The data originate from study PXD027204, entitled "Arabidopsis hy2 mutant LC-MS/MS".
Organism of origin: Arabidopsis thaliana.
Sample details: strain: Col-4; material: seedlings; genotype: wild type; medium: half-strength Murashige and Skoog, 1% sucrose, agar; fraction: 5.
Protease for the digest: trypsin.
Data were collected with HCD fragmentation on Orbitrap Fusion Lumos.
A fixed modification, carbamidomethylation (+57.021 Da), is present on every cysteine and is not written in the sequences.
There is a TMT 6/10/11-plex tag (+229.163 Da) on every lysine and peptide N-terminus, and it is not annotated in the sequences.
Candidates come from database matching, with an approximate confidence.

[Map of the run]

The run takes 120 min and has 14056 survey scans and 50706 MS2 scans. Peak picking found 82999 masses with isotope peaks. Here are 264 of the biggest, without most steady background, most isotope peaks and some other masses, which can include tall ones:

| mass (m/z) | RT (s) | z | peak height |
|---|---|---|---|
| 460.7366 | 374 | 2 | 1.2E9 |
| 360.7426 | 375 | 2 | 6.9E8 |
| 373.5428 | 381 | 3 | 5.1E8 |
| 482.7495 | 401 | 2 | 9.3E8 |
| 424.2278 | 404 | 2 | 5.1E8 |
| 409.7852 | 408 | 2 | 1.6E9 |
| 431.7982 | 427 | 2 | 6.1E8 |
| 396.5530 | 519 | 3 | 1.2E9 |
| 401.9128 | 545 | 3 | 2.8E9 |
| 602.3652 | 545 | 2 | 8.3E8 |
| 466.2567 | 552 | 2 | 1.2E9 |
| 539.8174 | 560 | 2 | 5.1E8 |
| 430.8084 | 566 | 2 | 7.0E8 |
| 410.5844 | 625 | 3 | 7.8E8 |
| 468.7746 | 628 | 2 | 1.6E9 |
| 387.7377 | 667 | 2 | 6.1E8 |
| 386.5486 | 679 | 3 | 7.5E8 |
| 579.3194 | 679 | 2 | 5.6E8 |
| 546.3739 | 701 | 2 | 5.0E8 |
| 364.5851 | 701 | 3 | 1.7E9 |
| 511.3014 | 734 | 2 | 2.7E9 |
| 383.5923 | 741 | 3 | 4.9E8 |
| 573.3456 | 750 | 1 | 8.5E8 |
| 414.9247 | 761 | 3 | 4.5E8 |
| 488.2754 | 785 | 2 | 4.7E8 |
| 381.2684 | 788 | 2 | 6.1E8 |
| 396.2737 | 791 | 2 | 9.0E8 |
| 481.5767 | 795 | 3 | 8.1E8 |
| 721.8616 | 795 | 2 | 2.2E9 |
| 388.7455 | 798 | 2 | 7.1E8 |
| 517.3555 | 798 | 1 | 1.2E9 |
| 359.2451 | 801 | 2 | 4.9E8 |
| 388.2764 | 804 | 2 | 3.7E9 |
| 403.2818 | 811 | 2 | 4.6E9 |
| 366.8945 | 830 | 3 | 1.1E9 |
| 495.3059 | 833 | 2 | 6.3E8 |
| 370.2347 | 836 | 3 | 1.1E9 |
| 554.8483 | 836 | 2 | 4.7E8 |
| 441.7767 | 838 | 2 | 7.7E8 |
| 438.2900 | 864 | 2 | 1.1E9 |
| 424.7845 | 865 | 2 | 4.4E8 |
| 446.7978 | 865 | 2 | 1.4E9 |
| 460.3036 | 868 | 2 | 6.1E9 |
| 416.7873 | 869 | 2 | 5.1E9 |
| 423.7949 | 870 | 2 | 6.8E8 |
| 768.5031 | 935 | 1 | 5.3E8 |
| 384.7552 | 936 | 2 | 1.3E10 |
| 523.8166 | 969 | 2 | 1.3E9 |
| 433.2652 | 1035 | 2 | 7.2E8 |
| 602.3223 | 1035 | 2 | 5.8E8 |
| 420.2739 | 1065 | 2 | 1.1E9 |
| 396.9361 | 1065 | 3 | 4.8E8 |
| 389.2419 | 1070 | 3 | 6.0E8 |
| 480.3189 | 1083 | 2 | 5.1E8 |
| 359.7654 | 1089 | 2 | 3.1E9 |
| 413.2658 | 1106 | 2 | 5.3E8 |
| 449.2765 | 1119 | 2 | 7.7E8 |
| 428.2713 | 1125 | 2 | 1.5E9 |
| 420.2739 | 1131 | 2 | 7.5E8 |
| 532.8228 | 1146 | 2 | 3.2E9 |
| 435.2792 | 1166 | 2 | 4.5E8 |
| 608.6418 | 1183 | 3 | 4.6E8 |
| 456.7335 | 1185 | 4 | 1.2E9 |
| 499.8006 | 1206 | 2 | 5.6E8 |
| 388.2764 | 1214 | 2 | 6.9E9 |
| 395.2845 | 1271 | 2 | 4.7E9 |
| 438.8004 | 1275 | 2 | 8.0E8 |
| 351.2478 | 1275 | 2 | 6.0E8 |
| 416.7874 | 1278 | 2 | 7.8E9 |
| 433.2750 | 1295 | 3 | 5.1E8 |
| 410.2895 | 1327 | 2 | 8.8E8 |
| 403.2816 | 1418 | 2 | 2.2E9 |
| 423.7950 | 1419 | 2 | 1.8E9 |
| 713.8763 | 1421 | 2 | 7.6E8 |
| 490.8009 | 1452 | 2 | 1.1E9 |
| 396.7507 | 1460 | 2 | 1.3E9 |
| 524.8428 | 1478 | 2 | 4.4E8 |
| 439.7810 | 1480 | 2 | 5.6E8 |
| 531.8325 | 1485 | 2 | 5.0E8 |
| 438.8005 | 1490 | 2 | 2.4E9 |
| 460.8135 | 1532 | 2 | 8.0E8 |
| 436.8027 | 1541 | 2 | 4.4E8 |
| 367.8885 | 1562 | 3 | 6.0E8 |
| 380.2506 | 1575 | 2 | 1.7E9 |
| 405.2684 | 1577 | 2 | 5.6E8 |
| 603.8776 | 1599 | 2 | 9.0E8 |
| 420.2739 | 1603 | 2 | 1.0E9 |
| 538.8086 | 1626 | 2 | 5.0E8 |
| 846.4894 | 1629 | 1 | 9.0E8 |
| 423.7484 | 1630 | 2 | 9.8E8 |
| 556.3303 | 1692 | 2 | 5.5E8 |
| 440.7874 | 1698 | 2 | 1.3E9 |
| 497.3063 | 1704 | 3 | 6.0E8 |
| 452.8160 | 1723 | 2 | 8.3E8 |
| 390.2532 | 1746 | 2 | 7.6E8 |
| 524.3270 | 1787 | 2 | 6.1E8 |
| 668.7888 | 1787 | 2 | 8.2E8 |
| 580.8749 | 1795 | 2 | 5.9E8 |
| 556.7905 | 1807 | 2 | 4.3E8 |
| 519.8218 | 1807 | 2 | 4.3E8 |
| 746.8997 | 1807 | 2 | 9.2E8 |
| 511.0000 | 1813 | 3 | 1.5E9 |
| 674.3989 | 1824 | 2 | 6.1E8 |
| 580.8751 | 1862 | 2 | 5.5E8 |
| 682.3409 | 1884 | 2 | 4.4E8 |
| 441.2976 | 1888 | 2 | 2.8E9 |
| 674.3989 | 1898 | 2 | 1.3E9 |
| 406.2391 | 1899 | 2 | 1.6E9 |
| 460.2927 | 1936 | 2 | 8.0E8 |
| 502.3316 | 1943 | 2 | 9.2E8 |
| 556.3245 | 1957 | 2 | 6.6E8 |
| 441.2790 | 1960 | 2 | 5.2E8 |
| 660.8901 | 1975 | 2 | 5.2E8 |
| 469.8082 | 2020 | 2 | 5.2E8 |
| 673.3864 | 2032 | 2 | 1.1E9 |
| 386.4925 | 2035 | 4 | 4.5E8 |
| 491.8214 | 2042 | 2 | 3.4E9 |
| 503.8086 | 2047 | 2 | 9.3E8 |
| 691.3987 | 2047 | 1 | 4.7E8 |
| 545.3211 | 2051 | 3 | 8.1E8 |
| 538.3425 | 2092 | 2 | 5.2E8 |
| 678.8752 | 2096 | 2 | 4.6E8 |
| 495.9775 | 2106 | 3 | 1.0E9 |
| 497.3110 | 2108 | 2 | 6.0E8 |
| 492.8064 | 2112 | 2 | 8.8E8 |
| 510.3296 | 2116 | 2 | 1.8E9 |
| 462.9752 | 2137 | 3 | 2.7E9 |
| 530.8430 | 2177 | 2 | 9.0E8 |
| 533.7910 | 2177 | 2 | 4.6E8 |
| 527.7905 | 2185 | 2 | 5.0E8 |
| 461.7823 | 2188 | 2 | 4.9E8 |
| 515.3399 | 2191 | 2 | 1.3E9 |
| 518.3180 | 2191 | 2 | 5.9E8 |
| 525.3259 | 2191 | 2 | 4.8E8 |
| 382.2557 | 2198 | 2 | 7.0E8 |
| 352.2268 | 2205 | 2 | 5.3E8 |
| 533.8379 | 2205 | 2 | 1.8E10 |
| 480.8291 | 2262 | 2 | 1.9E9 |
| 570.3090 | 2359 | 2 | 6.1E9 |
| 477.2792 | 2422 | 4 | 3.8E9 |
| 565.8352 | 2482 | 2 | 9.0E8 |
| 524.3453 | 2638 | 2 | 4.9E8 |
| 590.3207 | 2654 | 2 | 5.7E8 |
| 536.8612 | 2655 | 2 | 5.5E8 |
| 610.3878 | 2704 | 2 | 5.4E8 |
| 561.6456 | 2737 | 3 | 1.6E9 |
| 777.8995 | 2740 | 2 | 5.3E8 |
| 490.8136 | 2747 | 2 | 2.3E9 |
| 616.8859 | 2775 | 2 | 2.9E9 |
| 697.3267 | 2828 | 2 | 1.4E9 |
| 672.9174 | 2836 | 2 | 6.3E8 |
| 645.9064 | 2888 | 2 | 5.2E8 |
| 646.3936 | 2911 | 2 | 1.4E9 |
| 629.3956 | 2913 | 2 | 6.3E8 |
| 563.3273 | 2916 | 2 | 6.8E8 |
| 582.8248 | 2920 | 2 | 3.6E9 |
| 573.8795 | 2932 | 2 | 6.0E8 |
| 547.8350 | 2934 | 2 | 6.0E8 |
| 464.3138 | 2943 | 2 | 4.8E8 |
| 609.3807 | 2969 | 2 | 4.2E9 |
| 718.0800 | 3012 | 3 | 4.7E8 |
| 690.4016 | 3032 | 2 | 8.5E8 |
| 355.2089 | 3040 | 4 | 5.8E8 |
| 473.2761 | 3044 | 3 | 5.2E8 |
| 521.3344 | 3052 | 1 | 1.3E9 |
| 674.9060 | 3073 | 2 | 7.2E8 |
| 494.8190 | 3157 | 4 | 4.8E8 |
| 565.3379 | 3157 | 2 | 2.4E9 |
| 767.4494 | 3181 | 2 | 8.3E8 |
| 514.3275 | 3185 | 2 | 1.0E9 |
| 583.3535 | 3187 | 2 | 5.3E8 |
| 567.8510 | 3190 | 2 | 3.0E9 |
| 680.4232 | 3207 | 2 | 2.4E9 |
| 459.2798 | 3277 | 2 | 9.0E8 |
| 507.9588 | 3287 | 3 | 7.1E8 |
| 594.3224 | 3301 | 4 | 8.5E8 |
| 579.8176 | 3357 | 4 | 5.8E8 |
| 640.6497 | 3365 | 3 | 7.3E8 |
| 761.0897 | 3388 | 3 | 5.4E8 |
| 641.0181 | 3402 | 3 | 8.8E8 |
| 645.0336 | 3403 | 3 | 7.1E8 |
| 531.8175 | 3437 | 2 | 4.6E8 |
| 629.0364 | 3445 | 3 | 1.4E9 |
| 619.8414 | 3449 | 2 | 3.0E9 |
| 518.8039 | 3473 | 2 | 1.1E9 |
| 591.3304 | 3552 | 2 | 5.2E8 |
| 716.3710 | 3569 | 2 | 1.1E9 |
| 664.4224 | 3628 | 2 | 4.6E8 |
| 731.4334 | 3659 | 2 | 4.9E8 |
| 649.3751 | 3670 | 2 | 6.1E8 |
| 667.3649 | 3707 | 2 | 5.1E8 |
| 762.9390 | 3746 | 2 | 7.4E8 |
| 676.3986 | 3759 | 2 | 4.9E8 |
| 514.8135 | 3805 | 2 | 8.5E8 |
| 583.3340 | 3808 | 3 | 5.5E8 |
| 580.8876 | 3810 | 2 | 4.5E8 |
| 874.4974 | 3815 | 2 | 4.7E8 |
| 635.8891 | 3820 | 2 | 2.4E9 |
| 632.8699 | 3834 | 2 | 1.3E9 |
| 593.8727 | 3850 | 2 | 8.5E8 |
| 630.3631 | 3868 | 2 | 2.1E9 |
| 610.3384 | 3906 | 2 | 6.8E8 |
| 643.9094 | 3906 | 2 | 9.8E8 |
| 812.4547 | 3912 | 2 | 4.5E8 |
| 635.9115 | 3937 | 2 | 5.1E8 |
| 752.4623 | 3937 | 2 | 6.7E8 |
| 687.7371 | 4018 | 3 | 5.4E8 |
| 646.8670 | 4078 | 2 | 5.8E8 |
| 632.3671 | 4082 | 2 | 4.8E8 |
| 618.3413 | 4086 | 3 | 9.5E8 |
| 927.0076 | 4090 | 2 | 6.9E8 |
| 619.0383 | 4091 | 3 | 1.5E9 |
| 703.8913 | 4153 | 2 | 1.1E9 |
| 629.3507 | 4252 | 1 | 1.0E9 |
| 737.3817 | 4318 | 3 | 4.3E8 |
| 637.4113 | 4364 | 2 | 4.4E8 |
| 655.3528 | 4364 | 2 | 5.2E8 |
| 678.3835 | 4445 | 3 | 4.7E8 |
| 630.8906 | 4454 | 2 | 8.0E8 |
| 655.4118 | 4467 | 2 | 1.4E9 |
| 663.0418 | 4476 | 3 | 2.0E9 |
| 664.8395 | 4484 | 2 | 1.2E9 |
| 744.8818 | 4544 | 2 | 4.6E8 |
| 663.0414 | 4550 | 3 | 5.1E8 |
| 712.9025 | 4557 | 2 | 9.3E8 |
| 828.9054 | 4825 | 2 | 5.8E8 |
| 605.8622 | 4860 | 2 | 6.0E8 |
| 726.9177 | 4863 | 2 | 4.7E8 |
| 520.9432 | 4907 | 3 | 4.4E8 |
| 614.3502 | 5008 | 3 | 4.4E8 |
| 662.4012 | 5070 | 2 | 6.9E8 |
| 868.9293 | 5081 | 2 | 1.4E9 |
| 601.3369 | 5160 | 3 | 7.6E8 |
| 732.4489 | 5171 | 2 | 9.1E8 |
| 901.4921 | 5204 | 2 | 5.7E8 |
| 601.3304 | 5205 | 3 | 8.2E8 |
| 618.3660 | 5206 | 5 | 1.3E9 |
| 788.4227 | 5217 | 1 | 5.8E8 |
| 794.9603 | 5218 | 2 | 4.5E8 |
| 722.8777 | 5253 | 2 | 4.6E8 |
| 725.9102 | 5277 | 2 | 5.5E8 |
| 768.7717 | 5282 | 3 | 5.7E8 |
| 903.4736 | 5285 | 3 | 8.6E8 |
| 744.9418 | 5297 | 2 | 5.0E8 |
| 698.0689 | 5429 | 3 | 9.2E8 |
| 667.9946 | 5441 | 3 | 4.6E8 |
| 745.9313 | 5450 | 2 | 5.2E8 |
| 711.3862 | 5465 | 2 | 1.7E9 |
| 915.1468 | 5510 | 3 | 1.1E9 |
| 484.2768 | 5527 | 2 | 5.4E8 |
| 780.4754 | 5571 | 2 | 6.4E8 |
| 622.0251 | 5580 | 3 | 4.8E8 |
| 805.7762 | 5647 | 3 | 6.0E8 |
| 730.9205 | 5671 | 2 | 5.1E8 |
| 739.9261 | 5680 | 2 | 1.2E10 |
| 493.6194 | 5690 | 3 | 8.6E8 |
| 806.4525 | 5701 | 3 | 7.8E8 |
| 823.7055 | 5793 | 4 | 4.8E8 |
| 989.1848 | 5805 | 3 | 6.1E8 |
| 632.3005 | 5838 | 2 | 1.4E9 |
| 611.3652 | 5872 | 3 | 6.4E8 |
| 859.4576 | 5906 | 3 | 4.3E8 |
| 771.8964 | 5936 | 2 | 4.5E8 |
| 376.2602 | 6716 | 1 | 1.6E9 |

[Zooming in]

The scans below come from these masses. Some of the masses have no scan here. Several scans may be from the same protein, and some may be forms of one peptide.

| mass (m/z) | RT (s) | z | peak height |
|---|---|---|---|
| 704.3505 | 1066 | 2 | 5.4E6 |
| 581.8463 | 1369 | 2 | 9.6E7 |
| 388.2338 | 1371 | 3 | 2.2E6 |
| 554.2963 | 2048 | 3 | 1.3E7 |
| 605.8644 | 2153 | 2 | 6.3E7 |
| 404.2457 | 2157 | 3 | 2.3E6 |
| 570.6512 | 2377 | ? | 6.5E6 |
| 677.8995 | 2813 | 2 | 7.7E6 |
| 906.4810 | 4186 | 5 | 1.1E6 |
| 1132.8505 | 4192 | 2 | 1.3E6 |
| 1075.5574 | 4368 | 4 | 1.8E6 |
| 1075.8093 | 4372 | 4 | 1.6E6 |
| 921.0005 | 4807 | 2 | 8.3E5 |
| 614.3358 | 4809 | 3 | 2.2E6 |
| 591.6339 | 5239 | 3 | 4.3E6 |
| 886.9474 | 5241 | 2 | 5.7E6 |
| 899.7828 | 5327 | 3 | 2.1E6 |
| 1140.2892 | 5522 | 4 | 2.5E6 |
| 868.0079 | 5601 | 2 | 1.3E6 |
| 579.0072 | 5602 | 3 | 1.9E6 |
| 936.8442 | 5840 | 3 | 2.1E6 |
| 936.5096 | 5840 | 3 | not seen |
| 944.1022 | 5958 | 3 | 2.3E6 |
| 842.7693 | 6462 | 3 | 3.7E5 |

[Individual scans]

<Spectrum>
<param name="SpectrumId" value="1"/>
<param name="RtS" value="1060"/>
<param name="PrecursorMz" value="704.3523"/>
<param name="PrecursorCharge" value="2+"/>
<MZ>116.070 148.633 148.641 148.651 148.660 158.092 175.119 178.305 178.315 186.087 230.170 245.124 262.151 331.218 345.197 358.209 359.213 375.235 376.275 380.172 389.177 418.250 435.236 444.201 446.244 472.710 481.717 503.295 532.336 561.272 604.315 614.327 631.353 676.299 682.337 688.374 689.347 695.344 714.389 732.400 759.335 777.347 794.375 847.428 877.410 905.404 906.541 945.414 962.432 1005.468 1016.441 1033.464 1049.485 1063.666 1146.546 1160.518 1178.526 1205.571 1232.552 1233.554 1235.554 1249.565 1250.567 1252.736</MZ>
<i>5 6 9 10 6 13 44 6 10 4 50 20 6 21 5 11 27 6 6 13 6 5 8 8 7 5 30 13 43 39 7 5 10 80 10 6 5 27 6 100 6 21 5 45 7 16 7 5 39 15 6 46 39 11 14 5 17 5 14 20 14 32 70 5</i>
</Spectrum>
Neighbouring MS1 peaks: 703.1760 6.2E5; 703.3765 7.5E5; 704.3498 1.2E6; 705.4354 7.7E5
Rank 1: ESDDTQGALSR (prob. 0.99)
Source protein: At3g19650 (At3g19650, Q9LJN1)
Peak identities:
732.400 → y7
676.299 → b4
230.170 → whole tag
1033.464 → b8
847.428 → y8
175.119 → y1
1049.485 → y10
561.272 → b3
962.432 → b7
359.213 → b1
695.344 → precursor-H2O^2+
331.218 → a1
777.347 → b5
245.124 → y2-NH3
905.404 → b6
1005.468 → a8
1146.546 → b9
158.092 → y1-NH3
503.295 → y5
358.209 → y3-NH3
631.353 → y6
446.244 → b2
877.410 → a6
1016.441 → b8-NH3
262.151 → y2
375.235 → y3
759.335 → b5-H2O
714.389 → y7-H2O
614.327 → y6-NH3
418.250 → a2
186.087 → QG internal

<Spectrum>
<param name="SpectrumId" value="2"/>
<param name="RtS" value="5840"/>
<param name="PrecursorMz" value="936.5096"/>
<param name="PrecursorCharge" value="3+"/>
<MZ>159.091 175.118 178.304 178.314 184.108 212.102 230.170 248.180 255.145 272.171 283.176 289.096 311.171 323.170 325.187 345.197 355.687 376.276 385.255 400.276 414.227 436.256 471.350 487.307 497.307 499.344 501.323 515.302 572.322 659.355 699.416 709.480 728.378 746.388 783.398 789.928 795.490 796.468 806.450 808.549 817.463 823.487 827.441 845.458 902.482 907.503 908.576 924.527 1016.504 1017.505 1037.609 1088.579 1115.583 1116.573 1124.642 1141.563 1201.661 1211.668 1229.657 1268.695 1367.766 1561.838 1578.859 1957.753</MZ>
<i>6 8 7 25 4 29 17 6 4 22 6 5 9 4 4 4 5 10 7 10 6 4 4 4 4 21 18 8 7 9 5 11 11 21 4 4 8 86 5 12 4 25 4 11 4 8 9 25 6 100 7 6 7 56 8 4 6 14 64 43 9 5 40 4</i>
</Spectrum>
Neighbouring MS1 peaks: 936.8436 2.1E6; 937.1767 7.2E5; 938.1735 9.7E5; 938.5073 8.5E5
Rank 1: DGLGSSVGDVLPNVGSSLQPGGSLLPR (prob. 0.99)
Source protein: Transcriptional corepressor LEUNIG (LUG, Q9FUY2)
Peak identities:
1017.505 → b9
796.468 → y8
1229.657 → b11
1116.573 → b10
1268.695 → y13
1578.859 → y16
212.102 → PN internal
924.527 → y9
272.171 → y2
746.388 → b6
230.170 → whole tag
1211.668 → y12
728.378 → b6-H2O
845.458 → b7
659.355 → b5
1367.766 → y14
311.171 → PNV internal
1124.642 → y11
515.302 → b3
175.118 → y1
907.503 → y9-NH3
1037.609 → y10
385.255 → y3
572.322 → b4
1088.579 → a10
1201.661 → a11
699.416 → y7
1561.838 → y16-NH3
789.928 → y16^2+
902.482 → b8
345.197 → b1
255.145 → y2-NH3
817.463 → a7
487.307 → a3
184.108 → PN-CO internal
827.441 → b7-H2O
325.187 → LPN internal

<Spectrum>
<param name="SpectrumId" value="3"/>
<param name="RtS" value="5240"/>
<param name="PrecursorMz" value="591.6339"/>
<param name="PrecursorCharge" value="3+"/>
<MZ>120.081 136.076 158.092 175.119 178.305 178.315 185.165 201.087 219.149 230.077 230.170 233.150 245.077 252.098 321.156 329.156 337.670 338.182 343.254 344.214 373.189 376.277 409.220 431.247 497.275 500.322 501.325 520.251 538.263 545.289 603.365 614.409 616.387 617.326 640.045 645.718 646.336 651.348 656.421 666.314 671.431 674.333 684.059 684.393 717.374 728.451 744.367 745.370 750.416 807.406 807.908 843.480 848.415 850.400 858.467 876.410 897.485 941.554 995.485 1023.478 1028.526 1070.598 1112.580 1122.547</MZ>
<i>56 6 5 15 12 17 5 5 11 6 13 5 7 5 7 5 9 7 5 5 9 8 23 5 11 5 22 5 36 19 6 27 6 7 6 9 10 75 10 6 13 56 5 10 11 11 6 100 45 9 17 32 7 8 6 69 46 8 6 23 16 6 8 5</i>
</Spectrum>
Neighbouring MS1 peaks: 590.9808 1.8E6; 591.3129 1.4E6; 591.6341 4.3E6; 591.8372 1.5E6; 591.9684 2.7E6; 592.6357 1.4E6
Rank 1: NSNEAMFVIEAYR (prob. 0.99)
Source protein: AT3g15450/MJK13_11 (MJK13.11, Q9LE80)
Peak identities:
745.370 → b5
651.348 → y5
876.410 → b6
674.333 → b4
120.081 → imm. F
897.485 → y7
750.416 → y6
538.263 → y4
409.220 → y3
1023.478 → b7
545.289 → b3
1028.526 → y8
175.119 → y1
230.170 → whole tag
717.374 → a5
646.336 → a4
321.156 → y2-NH3
848.415 → a6
338.182 → y2
136.076 → imm. Y
995.485 → a7
431.247 → b2
344.214 → b1
201.087 → EA internal
1122.547 → b8
158.092 → y1-NH3
520.251 → y4-H2O

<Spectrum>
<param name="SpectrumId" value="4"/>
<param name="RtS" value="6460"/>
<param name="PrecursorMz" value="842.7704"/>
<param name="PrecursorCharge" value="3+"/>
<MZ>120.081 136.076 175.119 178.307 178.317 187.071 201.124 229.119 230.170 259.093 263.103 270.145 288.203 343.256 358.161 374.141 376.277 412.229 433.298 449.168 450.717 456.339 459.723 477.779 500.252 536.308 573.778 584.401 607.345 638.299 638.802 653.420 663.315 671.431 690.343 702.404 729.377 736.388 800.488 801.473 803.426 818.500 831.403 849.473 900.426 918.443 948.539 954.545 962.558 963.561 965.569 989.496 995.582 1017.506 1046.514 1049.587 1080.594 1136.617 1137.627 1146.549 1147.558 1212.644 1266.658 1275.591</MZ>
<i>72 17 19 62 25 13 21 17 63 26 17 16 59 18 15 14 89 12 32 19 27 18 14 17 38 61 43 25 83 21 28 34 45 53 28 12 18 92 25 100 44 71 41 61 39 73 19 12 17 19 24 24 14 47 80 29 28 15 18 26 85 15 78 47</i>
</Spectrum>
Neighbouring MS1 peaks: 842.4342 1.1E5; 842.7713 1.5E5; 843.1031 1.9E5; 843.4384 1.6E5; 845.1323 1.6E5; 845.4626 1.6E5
Rank 1: LLGASFFDADLTGADLSEADLR (prob. 0.99)
Source protein: Thylakoid lumenal 15 kDa protein 1, chloroplastic (At2g44920, O22160)
Peak identities:
1147.558 → y11
1046.514 → y10
1266.658 → b10
120.081 → imm. F
818.500 → b6
230.170 → whole tag
288.203 → y2
671.431 → b5
803.426 → y7
653.420 → b5-H2O
1080.594 → b8
690.343 → y6
800.488 → b6-H2O
584.401 → b4
989.496 → y9
965.569 → b7
201.124 → LS internal
449.168 → FDAD internal
175.119 → y1
456.339 → b2
343.256 → b1
229.119 → DL internal
263.103 → FD internal
187.071 → DA internal
Likely interfering peptide: WCSPASVEELSSLLEACK/3 at m/z 842.10, with y1 376.277, y2 536.308, y3 607.345, b3 663.315, y4 736.388, b5 831.403, y5 849.473, y6 962.558, b7 1017.506, y7 1049.587, y8 1136.617, b8 1146.549, b9 1275.591

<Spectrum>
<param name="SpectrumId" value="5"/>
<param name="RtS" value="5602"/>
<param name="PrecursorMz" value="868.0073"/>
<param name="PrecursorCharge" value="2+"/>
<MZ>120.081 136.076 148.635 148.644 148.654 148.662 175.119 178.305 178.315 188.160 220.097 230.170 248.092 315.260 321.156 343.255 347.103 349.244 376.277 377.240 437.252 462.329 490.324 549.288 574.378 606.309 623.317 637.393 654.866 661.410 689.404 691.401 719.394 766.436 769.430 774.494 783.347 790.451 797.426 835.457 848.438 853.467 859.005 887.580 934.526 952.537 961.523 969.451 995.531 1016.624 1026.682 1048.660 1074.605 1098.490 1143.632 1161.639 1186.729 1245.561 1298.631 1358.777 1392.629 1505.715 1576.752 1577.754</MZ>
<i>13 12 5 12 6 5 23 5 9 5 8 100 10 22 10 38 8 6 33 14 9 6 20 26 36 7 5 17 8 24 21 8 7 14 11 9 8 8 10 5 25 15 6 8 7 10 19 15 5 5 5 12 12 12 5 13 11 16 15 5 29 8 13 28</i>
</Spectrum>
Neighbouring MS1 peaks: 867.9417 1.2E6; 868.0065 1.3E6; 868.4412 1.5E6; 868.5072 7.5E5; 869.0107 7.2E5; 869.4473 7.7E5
Rank 1: FGDGLELLSPTK (prob. 0.99)
Source protein: hypothetical protein (AT9943_LOCUS6893, A0A7G2E8X0)
Peak identities:
230.170 → whole tag
574.378 → y3
376.277 → y1
549.288 → b3
848.438 → b6
661.410 → y4
961.523 → b7
377.240 → b1
1161.639 → b9
120.081 → imm. F
1074.605 → b8
1186.729 → y9
774.494 → y5
691.401 → a5
887.580 → y6
719.394 → b5
606.309 → b4
349.244 → a1
859.005 → precursor-H2O^2+
1016.624 → y7
1143.632 → b9-H2O
1358.777 → y11
Likely interfering peptide: LFFESVCGEVYR/2 at m/z 867.94, with y1 175.119, y3 437.252, b2 490.324, y5 623.317, b3 637.393, b4 766.436, y6 783.347, b5 853.467, b6 952.537, y8 969.451, y9 1098.490, y10 1245.561, b9 1298.631, y11 1392.629

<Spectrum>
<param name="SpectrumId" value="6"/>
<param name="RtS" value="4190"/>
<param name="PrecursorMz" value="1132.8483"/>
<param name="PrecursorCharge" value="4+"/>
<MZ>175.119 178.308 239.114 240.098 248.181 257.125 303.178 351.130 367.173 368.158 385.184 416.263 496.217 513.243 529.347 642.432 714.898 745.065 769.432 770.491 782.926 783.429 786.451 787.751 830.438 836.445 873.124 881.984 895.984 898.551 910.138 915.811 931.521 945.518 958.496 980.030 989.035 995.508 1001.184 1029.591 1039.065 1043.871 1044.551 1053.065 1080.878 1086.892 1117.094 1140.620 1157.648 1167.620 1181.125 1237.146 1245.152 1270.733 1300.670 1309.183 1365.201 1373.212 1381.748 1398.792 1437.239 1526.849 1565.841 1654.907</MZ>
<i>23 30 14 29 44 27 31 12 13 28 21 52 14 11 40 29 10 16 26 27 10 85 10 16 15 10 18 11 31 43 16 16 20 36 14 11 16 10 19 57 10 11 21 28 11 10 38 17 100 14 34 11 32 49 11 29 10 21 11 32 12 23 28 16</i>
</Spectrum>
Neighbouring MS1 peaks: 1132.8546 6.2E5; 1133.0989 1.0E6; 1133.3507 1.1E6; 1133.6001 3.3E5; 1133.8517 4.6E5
Rank 1: AREQQLQQSQHPQVSQQQQQQQQQQIQMQQLLLQR selected as M+3 (prob. 0.80)
Source protein: Transcriptional corepressor LEUNIG (LUG, Q9FUY2), if the peptide is right
Peak identities:
1157.648 → y9
1029.591 → y8
416.263 → y3
1270.733 → y10
898.551 → y7
529.347 → y4
1398.792 → y11
303.178 → y2
642.432 → y5
770.491 → y6
1526.849 → y12
175.119 → y1
385.184 → QQQ internal
1140.620 → y9-NH3
1654.907 → y13
513.243 → QQQQ internal

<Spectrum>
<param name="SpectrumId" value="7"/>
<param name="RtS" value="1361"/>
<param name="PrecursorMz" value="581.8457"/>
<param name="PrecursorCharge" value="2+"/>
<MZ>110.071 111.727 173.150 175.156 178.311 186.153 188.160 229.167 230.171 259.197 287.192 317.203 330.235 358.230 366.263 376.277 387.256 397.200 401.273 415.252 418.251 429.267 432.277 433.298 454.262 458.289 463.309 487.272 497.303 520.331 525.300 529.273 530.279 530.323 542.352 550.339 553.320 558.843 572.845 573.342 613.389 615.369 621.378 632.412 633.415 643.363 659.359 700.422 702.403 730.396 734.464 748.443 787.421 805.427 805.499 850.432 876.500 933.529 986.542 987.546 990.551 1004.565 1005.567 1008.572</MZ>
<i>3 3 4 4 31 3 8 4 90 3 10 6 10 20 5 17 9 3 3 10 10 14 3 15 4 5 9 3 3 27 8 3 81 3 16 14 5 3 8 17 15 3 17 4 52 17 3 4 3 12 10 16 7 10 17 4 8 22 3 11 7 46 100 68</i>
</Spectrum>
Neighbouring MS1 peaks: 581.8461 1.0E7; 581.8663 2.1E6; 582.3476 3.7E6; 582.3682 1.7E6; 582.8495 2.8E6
Rank 1: GQDLSGK (prob. 0.99)
Source protein: Thylakoid lumenal 15 kDa protein 1, chloroplastic (At2g44920, O22160)
Peak identities:
230.171 → whole tag
530.279 → b3
633.415 → y4
520.331 → y3
376.277 → y1
643.363 → b4
748.443 → y5
433.298 → y2
730.396 → b5
287.192 → b1
415.252 → b2
387.256 → a2
572.845 → precursor-H2O^2+
876.500 → y6
787.421 → b6
259.197 → a1
615.369 → a4
702.403 → a5
Likely interfering peptide: QALASSK/2 at m/z 581.86, with b2 429.267, y2 463.309, b3 542.352, y3 550.339, b4 613.389, y4 621.378, b5 700.422, y5 734.464, y6 805.499

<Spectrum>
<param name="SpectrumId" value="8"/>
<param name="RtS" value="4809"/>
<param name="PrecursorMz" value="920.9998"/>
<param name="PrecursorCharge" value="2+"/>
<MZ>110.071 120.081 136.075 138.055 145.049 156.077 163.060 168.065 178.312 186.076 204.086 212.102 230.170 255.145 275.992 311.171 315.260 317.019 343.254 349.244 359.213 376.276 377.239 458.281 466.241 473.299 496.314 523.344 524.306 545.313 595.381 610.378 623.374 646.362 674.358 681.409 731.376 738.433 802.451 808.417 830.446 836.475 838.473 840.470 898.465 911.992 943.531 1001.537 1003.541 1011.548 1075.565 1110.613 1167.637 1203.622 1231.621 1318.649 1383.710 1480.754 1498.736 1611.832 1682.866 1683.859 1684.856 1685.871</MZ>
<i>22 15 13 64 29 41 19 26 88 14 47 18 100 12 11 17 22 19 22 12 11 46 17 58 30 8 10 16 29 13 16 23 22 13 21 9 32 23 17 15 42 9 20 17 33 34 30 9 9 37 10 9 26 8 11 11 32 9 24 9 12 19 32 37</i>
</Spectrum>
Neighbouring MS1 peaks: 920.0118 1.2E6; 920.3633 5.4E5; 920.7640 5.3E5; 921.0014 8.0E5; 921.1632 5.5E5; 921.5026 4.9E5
Rank 1: IDSEGVLCGASFK (prob. 0.99)
Source protein: AT3g15450/MJK13_11 (MJK13.11, Q9LE80)
Peak identities:
230.170 → whole tag
458.281 → b2
376.276 → y1
830.446 → b6
1011.548 → y7
911.992 → precursor-H2O^2+
898.465 → y6
731.376 → b5
1383.710 → y11
943.531 → b7
1167.637 → y9
1498.736 → y12
610.378 → y3
738.433 → y5
315.260 → a1
343.254 → b1
674.358 → b4
802.451 → a6
523.344 → y2
120.081 → imm. F
545.313 → b3
646.362 → a4
1231.621 → b10
1318.649 → b11
681.409 → y4
1110.613 → y8
1203.622 → a10

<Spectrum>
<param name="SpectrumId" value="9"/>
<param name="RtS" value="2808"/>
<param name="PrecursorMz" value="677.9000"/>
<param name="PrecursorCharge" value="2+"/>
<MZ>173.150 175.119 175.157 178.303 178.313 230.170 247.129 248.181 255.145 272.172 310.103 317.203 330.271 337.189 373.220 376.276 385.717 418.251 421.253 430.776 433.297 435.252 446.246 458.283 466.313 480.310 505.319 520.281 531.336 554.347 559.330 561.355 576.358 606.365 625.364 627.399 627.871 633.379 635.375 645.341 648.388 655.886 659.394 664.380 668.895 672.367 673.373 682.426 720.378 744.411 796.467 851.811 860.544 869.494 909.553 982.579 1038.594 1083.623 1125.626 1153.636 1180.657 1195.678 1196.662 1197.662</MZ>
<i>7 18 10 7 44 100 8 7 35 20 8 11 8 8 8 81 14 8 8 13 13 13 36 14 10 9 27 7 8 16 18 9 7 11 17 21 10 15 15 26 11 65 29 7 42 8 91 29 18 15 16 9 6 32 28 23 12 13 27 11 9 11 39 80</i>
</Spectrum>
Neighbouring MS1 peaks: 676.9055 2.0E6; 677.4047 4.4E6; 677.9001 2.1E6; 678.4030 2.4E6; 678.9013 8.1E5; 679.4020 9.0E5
Rank 1: SEINPVLTPR (prob. 0.99)
Source protein: Transcriptional corepressor LEUNIG (LUG, Q9FUY2)
Peak identities:
230.170 → whole tag
673.373 → b4
668.895 → precursor-H2O^2+
446.246 → b2
255.145 → y2-NH3
869.494 → b6
682.426 → y6
909.553 → y8
982.579 → b7
272.172 → y2
559.330 → b3
175.119 → y1
796.467 → y7
1083.623 → b8
1038.594 → y9
317.203 → b1
373.220 → y3
531.336 → a3
418.251 → a2

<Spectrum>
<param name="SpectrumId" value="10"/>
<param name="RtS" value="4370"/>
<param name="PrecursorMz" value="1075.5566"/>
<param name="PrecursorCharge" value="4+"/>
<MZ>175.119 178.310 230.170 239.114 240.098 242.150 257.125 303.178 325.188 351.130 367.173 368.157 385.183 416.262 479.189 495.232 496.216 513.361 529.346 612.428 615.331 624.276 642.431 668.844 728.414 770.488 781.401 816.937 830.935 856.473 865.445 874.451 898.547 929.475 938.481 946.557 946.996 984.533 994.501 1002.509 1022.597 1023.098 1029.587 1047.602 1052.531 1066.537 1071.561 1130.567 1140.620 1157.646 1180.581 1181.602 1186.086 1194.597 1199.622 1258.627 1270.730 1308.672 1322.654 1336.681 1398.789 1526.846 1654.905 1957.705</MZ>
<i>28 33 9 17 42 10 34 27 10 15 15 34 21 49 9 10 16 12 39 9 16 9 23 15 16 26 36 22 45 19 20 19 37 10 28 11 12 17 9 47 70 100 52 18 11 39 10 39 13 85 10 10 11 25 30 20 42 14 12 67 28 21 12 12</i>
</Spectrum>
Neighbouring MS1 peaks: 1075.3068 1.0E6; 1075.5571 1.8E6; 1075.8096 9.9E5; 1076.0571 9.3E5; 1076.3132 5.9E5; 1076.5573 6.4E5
Rank 1: EQQLQQSQHPQVSQQQQQQQQQQIQMQQLLLQR selected as M+1 (prob. 0.95)
Source protein: Transcriptional corepressor LEUNIG (LUG, Q9FUY2)
Peak identities:
1157.646 → y9
1336.681 → b9
1029.587 → y8
416.262 → y3
1002.509 → b15^2+
830.935 → b12^2+
1270.730 → y10
1130.567 → b17^2+
529.346 → y4
1066.537 → b16^2+
898.547 → y7
781.401 → b11^2+
257.125 → QQ internal
1199.622 → b8
1398.789 → y11
938.481 → b14^2+
175.119 → y1
303.178 → y2
770.488 → y6
1194.597 → b18^2+
642.431 → y5
1526.846 → y12
385.183 → QQQ internal
1258.627 → b19^2+
865.445 → b13-H2O^2+
856.473 → b5
874.451 → b13^2+
984.533 → b6
728.414 → b4
615.331 → b3
668.844 → b9^2+
1140.620 → y9-NH3
1654.905 → y13
1322.654 → b20^2+
1186.086 → b18-NH3^2+
929.475 → b14-H2O^2+
1071.561 → b7
1181.602 → b8-H2O
242.150 → QL internal
325.188 → PQV internal
230.170 → whole tag

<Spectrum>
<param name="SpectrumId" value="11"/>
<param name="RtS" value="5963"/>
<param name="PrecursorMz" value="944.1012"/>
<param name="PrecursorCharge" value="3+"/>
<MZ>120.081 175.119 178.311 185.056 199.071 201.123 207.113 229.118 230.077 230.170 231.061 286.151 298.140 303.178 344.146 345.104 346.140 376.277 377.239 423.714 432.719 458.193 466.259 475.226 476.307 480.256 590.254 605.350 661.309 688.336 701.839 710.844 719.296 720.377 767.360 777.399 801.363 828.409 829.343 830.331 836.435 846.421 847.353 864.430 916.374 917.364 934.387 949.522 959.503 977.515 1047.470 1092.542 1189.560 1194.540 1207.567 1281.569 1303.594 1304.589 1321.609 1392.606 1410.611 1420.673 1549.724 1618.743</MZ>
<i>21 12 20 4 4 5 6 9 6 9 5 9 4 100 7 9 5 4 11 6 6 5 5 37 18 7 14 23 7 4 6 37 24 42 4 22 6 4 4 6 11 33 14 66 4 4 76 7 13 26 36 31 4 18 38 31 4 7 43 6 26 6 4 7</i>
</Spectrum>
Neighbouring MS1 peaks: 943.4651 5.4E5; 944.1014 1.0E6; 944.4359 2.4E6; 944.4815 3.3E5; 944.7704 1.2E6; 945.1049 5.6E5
Rank 1: FVEDGSLDDNVESFLSQEDGDQR (prob. 0.99)
Source protein: Transcriptional corepressor LEUNIG (LUG, Q9FUY2)
Peak identities:
303.178 → y2
934.387 → y8
864.430 → b6
1321.609 → b10
720.377 → b4
1207.567 → b9
475.226 → y4
1047.470 → y9
846.421 → b6-H2O
1092.542 → b8
1281.569 → y11
1410.611 → y12
977.515 → b7
719.296 → y6
605.350 → b3
777.399 → b5
120.081 → imm. F
476.307 → b2
1194.540 → y10
590.254 → y5
847.353 → y7
959.503 → b7-H2O
175.119 → y1
377.239 → b1
836.435 → a6
230.170 → whole tag
345.104 → DDN internal
229.118 → VE internal
286.151 → y2-NH3
1618.743 → b13-H2O
1304.589 → b10-NH3
344.146 → VED internal
949.522 → a7
1392.606 → y12-H2O
1420.673 → b11
830.331 → y7-NH3
230.077 → DN internal
231.061 → DD internal
201.123 → SL internal
829.343 → y7-H2O
916.374 → y8-H2O
1189.560 → b9-H2O
917.364 → y8-NH3
1549.724 → b12
1303.594 → b10-H2O

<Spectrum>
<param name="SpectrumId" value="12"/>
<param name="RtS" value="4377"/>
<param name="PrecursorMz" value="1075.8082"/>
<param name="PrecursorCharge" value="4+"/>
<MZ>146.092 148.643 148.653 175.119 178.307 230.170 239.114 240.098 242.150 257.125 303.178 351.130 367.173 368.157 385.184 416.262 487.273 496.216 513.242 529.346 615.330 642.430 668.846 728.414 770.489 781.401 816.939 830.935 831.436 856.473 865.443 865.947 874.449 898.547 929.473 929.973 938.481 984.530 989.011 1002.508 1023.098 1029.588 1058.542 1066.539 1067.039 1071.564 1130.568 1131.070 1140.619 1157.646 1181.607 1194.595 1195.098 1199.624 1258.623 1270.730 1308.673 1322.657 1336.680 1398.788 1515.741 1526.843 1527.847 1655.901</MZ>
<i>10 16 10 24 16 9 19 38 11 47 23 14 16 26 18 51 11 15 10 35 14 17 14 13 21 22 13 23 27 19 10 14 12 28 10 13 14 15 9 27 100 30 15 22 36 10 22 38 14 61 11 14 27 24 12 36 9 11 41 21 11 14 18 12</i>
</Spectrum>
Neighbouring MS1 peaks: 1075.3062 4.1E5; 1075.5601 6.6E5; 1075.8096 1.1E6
Rank 1: EQQLQQSQHPQVSQQQQQQQQQQIQMQQLLLQR selected as M+2 (prob. 0.90); EQQLQQSQHPQVSQQQQQQQQ[Deamidated]QQIQMQQLLLQR selected as M+1 (prob. 0.05)
Source protein: Transcriptional corepressor LEUNIG (LUG, Q9FUY2)
Peak identities for the leading candidate:
1157.646 → y9
416.262 → y3
257.125 → QQ internal
1336.680 → b9
1131.070 → b17^2+ iso1
1270.730 → y10
1067.039 → b16^2+ iso1
529.346 → y4
1029.588 → y8
898.547 → y7
831.436 → b12^2+ iso1
1002.508 → b15^2+
1195.098 → b18^2+ iso1
175.119 → y1
1199.624 → b8
830.935 → b12^2+
303.178 → y2
1066.539 → b16^2+
781.401 → b11^2+
1130.568 → b17^2+
1398.788 → y11
770.489 → y6
856.473 → b5
1527.847 → y12 iso1
385.184 → QQQ internal
642.430 → y5
984.530 → b6
865.947 → b13-H2O^2+ iso1
1194.595 → b18^2+
938.481 → b14^2+
1526.843 → y12
615.330 → b3
1140.619 → y9-NH3
668.846 → b9^2+
728.414 → b4
929.973 → b14-NH3^2+
874.449 → b13^2+
1258.623 → b19^2+
1322.657 → b20^2+
487.273 → b2
1181.607 → b8-H2O
242.150 → QL internal
1071.564 → b7
865.443 → b13-H2O^2+
513.242 → QQQQ internal
929.473 → b14-H2O^2+
230.170 → whole tag

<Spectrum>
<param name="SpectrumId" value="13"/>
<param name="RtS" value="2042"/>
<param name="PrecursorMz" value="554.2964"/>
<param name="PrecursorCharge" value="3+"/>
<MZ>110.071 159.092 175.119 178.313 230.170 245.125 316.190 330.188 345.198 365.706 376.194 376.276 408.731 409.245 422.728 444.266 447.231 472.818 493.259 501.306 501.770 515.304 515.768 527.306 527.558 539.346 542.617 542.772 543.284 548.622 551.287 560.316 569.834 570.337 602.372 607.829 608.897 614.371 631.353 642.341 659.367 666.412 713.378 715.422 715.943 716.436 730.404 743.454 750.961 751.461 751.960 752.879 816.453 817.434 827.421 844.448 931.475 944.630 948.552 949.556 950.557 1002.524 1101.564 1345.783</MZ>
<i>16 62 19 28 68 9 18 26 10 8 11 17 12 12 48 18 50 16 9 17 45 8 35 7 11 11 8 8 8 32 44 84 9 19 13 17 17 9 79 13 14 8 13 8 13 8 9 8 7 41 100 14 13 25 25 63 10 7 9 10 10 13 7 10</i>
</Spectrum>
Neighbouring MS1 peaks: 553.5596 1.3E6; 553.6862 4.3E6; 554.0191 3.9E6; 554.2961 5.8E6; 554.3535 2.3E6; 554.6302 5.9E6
Rank 1: RGSEANWALANSR (prob. 0.99)
Source protein: AT3g15450/MJK13_11 (MJK13.11, Q9LE80)
Peak identities:
560.316 → y5
631.353 → y6
230.170 → whole tag
844.448 → b6
159.092 → imm. W
447.231 → y4
422.728 → b6^2+
551.287 → b8^2+
515.768 → b7^2+
548.622 → precursor-NH3^3+
330.188 → b4^2+
827.421 → b6-NH3
817.434 → y7
175.119 → y1
607.829 → b9^2+
659.367 → b4
642.341 → b4-NH3
816.453 → a6
713.378 → b5-NH3
376.194 → y3
931.475 → y8
730.404 → b5
245.125 → y2-NH3
542.772 → b8-NH3^2+
543.284 → y5-NH3
365.706 → b5^2+
1101.564 → b8
Likely interfering peptide: VDAVTPNKK/3 at m/z 553.69, with y1 376.276, b2 444.266, b3 515.304, b4 614.371, b5 715.422, y4 944.630

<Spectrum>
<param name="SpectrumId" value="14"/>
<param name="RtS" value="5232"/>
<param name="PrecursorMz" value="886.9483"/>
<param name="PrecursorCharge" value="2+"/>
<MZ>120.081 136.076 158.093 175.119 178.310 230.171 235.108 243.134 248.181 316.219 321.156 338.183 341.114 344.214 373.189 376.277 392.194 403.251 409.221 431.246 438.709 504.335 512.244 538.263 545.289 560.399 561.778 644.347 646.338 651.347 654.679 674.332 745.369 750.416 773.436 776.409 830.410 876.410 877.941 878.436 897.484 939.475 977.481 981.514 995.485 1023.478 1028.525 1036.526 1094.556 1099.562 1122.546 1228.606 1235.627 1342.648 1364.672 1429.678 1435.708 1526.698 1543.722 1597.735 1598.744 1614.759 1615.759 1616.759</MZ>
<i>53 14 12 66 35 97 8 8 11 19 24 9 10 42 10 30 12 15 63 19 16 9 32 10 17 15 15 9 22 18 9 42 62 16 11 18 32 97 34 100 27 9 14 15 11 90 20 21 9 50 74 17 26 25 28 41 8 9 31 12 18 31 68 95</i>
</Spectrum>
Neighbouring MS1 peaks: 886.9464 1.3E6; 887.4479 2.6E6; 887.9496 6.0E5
The same neutral mass as scan 3, at another charge and at about the same time. Shared peaks include that scan's y1, y2, y3, y4, y5, y6, y7 and y8.
Rank 1: NSNEAMFVIEAYR (prob. 0.99)
Source protein: AT3g15450/MJK13_11 (MJK13.11, Q9LE80)
Peak identities:
878.436 → precursor-NH3^2+
230.171 → whole tag
876.410 → b6
1023.478 → b7
1122.546 → b8
175.119 → y1
409.221 → y3
745.369 → b5
120.081 → imm. F
1099.562 → y9
344.214 → b1
674.332 → b4
1429.678 → y12
877.941 → precursor-H2O^2+
1364.672 → b10
897.484 → y7
1235.627 → b9
1342.648 → y11
321.156 → y2-NH3
646.338 → a4
1028.525 → y8
316.219 → a1
431.246 → b2
651.347 → y5
545.289 → b3
1228.606 → y10
750.416 → y6
403.251 → a2
136.076 → imm. Y
158.093 → y1-NH3
392.194 → y3-NH3
995.485 → a7
538.263 → y4
338.183 → y2
1094.556 → a8
1435.708 → b11
243.134 → IE internal
235.108 → AY internal

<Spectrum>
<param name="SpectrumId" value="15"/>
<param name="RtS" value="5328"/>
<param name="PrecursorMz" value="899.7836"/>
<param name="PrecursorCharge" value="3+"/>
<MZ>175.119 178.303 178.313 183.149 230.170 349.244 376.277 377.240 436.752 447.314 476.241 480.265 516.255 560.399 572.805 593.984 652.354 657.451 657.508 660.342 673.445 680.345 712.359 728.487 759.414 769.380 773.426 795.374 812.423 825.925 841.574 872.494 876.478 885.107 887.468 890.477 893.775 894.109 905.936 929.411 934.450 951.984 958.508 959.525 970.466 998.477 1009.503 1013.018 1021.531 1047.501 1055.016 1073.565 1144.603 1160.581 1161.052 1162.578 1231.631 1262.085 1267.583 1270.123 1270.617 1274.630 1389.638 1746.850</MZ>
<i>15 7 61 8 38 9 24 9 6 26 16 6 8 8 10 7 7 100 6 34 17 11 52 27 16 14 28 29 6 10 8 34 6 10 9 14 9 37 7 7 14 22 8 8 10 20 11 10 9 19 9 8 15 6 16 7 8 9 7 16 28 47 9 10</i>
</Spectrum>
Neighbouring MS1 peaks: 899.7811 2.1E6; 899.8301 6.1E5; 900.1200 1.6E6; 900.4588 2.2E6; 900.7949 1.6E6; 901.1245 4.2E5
Rank 1: FSSEDRPLFDNLCQGLTNAQR (prob. 0.99)
Source protein: hypothetical protein (AT9943_LOCUS2194, A0A7G2DZG2)
Peak identities:
712.359 → b10^2+
1274.630 → y11
230.170 → whole tag
894.109 → precursor-NH3^3+
795.374 → b5
951.984 → y16^2+
998.477 → b15^2+
1047.501 → y9
1161.052 → y20^2+
476.241 → b6^2+
759.414 → y7
175.119 → y1
769.380 → b11^2+
934.450 → b6-NH3
1009.503 → y17^2+
680.345 → b4
825.925 → b12^2+
1746.850 → y15
887.468 → y8
893.775 → precursor-H2O^3+
377.240 → b1
1055.016 → b16^2+
349.244 → a1
516.255 → b7-NH3^2+
652.354 → a4
905.936 → b13^2+
1160.581 → y10

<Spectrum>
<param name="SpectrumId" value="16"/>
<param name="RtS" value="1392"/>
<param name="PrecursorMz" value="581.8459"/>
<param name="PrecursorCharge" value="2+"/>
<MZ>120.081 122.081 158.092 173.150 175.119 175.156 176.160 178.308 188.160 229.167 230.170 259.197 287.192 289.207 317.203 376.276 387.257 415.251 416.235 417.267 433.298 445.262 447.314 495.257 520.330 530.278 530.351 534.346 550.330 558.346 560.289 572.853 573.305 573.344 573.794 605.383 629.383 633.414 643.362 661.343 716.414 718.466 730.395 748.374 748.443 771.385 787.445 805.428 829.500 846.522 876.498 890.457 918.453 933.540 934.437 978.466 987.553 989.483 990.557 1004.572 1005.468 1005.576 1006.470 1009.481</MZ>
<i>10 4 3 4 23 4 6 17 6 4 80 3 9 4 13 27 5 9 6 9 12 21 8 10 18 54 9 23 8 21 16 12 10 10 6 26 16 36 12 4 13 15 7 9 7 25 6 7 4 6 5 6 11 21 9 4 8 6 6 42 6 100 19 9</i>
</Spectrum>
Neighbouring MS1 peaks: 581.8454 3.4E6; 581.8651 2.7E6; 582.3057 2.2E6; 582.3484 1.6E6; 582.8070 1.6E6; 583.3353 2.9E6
The same precursor as scan 7. Recurring here: that scan's b4, b5, y1, y2, y3, y4, y5 and y6.
Rank 1: GQDLSGK (prob. 0.99)
Source protein: Thylakoid lumenal 15 kDa protein 1, chloroplastic (At2g44920, O22160)
Peak identities:
230.170 → whole tag
530.278 → b3
633.414 → y4
376.276 → y1
520.330 → y3
643.362 → b4
433.298 → y2
287.192 → b1
415.251 → b2
748.443 → y5
730.395 → b5
387.257 → a2
876.498 → y6
259.197 → a1
Likely interfering peptide: SQLASAK/2 at m/z 581.86, with b2 445.262, y2 447.314, y3 534.346, b3 558.346, y4 605.383, b4 629.383, b5 716.414, y5 718.466, y6 846.522

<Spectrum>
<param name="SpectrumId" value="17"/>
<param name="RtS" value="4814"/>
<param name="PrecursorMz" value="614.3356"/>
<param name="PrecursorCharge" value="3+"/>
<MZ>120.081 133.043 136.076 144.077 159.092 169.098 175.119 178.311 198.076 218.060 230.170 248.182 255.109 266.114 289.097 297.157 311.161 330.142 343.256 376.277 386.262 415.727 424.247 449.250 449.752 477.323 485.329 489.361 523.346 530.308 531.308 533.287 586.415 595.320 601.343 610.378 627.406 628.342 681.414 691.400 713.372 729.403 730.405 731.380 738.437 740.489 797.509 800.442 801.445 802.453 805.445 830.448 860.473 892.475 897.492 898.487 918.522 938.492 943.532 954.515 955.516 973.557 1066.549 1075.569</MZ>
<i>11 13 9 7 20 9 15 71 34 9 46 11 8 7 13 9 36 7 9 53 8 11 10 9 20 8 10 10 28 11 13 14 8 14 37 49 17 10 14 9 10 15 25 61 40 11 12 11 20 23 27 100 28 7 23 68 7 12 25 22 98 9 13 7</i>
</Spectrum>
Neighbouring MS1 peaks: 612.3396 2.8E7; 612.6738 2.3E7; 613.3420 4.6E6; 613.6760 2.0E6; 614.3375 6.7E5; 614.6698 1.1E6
The same neutral mass as scan 8, in a different charge state and at about the same time. Shared peaks include that scan's b5, b6, b7, y1, y2, y3, y4 and y5.
Rank 1: IDSEGVLCGASFK (prob. 0.99)
Source protein: AT3g15450/MJK13_11 (MJK13.11, Q9LE80)
Peak identities:
830.448 → b6
731.380 → b5
376.277 → y1
610.378 → y3
230.170 → whole tag
738.437 → y5
523.346 → y2
943.532 → b7
802.453 → a6
681.414 → y4
289.097 → CGA internal
133.043 → imm. C(cam)
120.081 → imm. F
713.372 → b5-H2O
343.256 → b1

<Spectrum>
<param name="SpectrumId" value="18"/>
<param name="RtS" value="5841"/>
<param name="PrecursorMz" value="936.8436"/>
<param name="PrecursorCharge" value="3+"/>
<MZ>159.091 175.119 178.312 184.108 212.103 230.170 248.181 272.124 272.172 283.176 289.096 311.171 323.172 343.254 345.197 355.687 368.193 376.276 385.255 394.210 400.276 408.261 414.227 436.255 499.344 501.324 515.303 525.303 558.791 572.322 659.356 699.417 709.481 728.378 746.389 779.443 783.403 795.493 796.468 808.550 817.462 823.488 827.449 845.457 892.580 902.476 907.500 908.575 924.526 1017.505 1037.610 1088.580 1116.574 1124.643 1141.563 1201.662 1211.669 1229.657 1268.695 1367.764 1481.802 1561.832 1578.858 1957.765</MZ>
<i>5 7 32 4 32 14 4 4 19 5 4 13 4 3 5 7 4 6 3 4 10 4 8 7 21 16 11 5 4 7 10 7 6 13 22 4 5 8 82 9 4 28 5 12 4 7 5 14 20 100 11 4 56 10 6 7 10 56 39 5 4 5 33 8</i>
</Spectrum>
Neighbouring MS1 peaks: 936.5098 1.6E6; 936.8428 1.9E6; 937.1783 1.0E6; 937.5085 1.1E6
Rank 1: DGLGSSVGDVLPNVGSSLQPGGSLLPR selected as M+1 (prob. 0.99)
Source protein: Transcriptional corepressor LEUNIG (LUG, Q9FUY2)
Peak identities:
1017.505 → b9
796.468 → y8
1116.574 → b10
1229.657 → b11
1268.695 → y13
1578.858 → y16
212.103 → PN internal
746.389 → b6
924.526 → y9
272.172 → y2
230.170 → whole tag
311.171 → PNV internal
728.378 → b6-H2O
845.457 → b7
1037.610 → y10
515.303 → b3
1124.643 → y11
1211.669 → y12
659.356 → b5
572.322 → b4
1201.662 → a11
902.476 → b8
175.119 → y1
699.417 → y7
1367.764 → y14
345.197 → b1
525.303 → PGGSLL internal
827.449 → b7-H2O
1561.832 → y16-NH3
907.500 → y9-NH3
184.108 → PN-CO internal
1088.580 → a10
368.193 → PNVG internal
1481.802 → y15
779.443 → y8-NH3
817.462 → a7
272.124 → VGD internal
385.255 → y3

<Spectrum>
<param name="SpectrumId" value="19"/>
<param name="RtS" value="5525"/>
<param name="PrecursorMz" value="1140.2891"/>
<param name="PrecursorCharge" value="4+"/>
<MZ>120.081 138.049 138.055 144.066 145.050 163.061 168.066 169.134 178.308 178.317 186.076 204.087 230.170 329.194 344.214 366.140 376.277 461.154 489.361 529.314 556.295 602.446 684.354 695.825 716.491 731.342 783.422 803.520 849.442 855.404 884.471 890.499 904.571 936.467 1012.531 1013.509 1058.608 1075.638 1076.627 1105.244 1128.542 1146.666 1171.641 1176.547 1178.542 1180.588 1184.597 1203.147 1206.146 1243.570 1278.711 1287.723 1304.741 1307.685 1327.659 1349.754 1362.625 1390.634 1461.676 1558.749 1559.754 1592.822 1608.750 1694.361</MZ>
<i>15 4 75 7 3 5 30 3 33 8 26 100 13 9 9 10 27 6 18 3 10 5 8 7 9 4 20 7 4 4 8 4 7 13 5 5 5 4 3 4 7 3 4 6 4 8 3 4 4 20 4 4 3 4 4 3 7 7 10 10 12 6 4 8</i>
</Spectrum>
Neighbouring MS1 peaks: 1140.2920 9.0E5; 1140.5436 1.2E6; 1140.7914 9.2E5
Rank 1: unidentified

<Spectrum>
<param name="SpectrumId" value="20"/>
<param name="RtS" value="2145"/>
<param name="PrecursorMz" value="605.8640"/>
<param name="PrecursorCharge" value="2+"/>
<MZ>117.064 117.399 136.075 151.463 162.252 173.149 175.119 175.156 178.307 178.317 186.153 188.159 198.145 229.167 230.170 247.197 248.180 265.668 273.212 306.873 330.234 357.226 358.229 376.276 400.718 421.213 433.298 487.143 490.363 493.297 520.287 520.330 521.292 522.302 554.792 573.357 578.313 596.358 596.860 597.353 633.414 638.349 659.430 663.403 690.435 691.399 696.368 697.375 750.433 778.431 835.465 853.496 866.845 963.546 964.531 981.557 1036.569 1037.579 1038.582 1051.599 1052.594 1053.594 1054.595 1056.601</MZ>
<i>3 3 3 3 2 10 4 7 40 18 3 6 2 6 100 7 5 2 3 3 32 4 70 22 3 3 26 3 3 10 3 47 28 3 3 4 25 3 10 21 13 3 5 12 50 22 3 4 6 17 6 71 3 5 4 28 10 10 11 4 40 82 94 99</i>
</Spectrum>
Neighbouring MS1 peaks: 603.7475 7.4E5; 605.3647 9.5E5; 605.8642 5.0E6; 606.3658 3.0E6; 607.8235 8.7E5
Rank 1: QYGLSGK (prob. 0.99)
Source protein: AT3g15450/MJK13_11 (MJK13.11, Q9LE80)
Peak identities:
230.170 → whole tag
853.496 → y6
358.229 → b1
690.435 → y5
520.330 → y3
330.234 → a1
521.292 → b2
433.298 → y2
578.313 → b3
691.399 → b4
376.276 → y1
597.353 → precursor-NH3^2+
778.431 → b5
633.414 → y4
663.403 → a4
493.297 → a2
596.860 → precursor-H2O^2+
750.433 → a5
136.075 → imm. Y

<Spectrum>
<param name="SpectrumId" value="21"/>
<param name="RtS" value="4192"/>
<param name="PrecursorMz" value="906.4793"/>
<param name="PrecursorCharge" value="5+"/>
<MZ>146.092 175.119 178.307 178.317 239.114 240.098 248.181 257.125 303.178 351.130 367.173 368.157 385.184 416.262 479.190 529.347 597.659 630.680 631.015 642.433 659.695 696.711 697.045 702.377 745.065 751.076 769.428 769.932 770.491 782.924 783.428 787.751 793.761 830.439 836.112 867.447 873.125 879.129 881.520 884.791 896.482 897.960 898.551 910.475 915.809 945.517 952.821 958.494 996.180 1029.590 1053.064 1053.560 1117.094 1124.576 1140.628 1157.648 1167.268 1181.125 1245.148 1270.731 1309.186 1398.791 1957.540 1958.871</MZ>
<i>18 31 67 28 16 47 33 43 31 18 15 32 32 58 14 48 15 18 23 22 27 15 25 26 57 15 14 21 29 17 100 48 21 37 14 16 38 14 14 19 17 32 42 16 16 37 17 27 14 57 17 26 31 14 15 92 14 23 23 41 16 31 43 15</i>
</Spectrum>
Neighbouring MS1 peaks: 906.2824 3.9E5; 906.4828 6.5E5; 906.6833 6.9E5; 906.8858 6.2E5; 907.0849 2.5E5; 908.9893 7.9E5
Rank 1: AREQQLQQSQHPQVSQQQQQQQQQQIQMQQLLLQR selected as M+3 (prob. 0.85)
Source protein: Transcriptional corepressor LEUNIG (LUG, Q9FUY2)
Peak identities:
1157.648 → y9
416.262 → y3
1029.590 → y8
529.347 → y4
898.551 → y7
1270.731 → y10
385.184 → QQQ internal
175.119 → y1
303.178 → y2
1398.791 → y11
770.491 → y6
642.433 → y5
1140.628 → y9-NH3
881.520 → y7-NH3

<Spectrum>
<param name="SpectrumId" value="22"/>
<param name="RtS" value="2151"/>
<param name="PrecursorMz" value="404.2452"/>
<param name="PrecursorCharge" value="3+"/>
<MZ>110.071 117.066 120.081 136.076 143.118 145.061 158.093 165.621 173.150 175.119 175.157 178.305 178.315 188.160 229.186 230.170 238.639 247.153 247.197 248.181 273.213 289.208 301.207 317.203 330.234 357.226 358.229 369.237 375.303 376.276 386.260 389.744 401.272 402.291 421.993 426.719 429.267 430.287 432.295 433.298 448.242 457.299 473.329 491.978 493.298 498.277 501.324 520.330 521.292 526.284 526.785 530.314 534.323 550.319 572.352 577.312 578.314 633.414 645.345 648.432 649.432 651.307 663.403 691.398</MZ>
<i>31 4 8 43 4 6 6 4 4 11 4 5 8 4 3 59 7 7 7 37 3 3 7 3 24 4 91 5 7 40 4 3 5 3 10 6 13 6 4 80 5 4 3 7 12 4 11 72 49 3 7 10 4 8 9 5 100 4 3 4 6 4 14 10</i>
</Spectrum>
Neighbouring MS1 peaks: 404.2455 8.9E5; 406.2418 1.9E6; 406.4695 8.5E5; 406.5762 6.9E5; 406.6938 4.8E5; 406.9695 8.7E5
The same neutral mass as scan 20, in a different charge state and at about the same time. Shared peaks include scan 20's b1, b2, b3, b4, y1, y2, y3 and y4.
Rank 1: QYGLSGK (prob. 0.98)
Source protein: AT3g15450/MJK13_11 (MJK13.11, Q9LE80)
Peak identities:
578.314 → b3
358.229 → b1
433.298 → y2
520.330 → y3
230.170 → whole tag
521.292 → b2
136.076 → imm. Y
376.276 → y1
330.234 → a1
663.403 → a4
493.298 → a2
691.398 → b4
550.319 → a3
145.061 → SG internal
117.066 → SG-CO internal
633.414 → y4

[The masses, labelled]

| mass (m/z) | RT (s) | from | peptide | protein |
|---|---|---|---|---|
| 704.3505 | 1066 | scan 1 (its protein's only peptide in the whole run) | ESDDTQGALSR | At3g19650 (Q9LJN1) (rests on one peptide) |
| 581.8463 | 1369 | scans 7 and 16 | GQDLSGK | At2g44920 |
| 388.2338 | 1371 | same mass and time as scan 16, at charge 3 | GQDLSGK | At2g44920 |
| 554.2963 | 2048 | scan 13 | RGSEANWALANSR | MJK13.11 |
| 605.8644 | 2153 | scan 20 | QYGLSGK | MJK13.11 |
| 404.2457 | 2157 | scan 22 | QYGLSGK | MJK13.11 |
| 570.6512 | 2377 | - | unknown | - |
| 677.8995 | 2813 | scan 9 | SEINPVLTPR | LUG |
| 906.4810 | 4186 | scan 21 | AREQQLQQSQHPQVSQQQQQQQQQQIQMQQLLLQR selected as M+3 | LUG |
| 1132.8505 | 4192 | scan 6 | AREQQLQQSQHPQVSQQQQQQQQQQIQMQQLLLQR selected as M+3 (uncertain) | LUG, if the peptide is right |
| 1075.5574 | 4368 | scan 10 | EQQLQQSQHPQVSQQQQQQQQQQIQMQQLLLQR selected as M+1 | LUG |
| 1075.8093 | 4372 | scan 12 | EQQLQQSQHPQVSQQQQQQQQQQIQMQQLLLQR selected as M+2 | LUG |
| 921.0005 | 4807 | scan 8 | IDSEGVLCGASFK | MJK13.11 |
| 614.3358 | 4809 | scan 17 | IDSEGVLCGASFK | MJK13.11 |
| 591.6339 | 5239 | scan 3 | NSNEAMFVIEAYR | MJK13.11 |
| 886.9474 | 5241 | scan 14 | NSNEAMFVIEAYR | MJK13.11 |
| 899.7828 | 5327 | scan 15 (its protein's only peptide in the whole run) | FSSEDRPLFDNLCQGLTNAQR | hypothetical protein (A0A7G2DZG2) (rests on one peptide) |
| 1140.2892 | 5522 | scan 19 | unknown | - |
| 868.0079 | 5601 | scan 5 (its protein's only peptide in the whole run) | FGDGLELLSPTK | hypothetical protein (A0A7G2E8X0) (rests on one peptide) |
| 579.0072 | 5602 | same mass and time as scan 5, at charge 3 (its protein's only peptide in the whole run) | FGDGLELLSPTK | hypothetical protein (A0A7G2E8X0) (rests on one peptide) |
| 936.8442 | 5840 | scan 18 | DGLGSSVGDVLPNVGSSLQPGGSLLPR selected as M+1 | LUG |
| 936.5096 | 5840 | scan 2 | DGLGSSVGDVLPNVGSSLQPGGSLLPR | LUG |
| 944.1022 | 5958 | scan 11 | FVEDGSLDDNVESFLSQEDGDQR | LUG |
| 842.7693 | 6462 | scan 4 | LLGASFFDADLTGADLSEADLR | At2g44920 |

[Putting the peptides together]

- Scans 2, 9, 10, 11, 12, 18 and 21: 5 peptides of Transcriptional corepressor LEUNIG (LUG, Q9FUY2). These scans cover residues 86-120, 301-310, 408-434 and 604-626 of its 931 residues. Scan 6 may belong here too.
- Scans 3, 8, 13, 14, 17, 20 and 22: 4 peptides of AT3g15450/MJK13_11 (MJK13.11, Q9LE80). These scans cover residues 94-113, 216-228 and 241-253 of its 253 residues.
- Scans 4, 7 and 16: 2 peptides of Thylakoid lumenal 15 kDa protein 1, chloroplastic (At2g44920, O22160). These scans cover residues 95-101 and 128-149 of its 224 residues.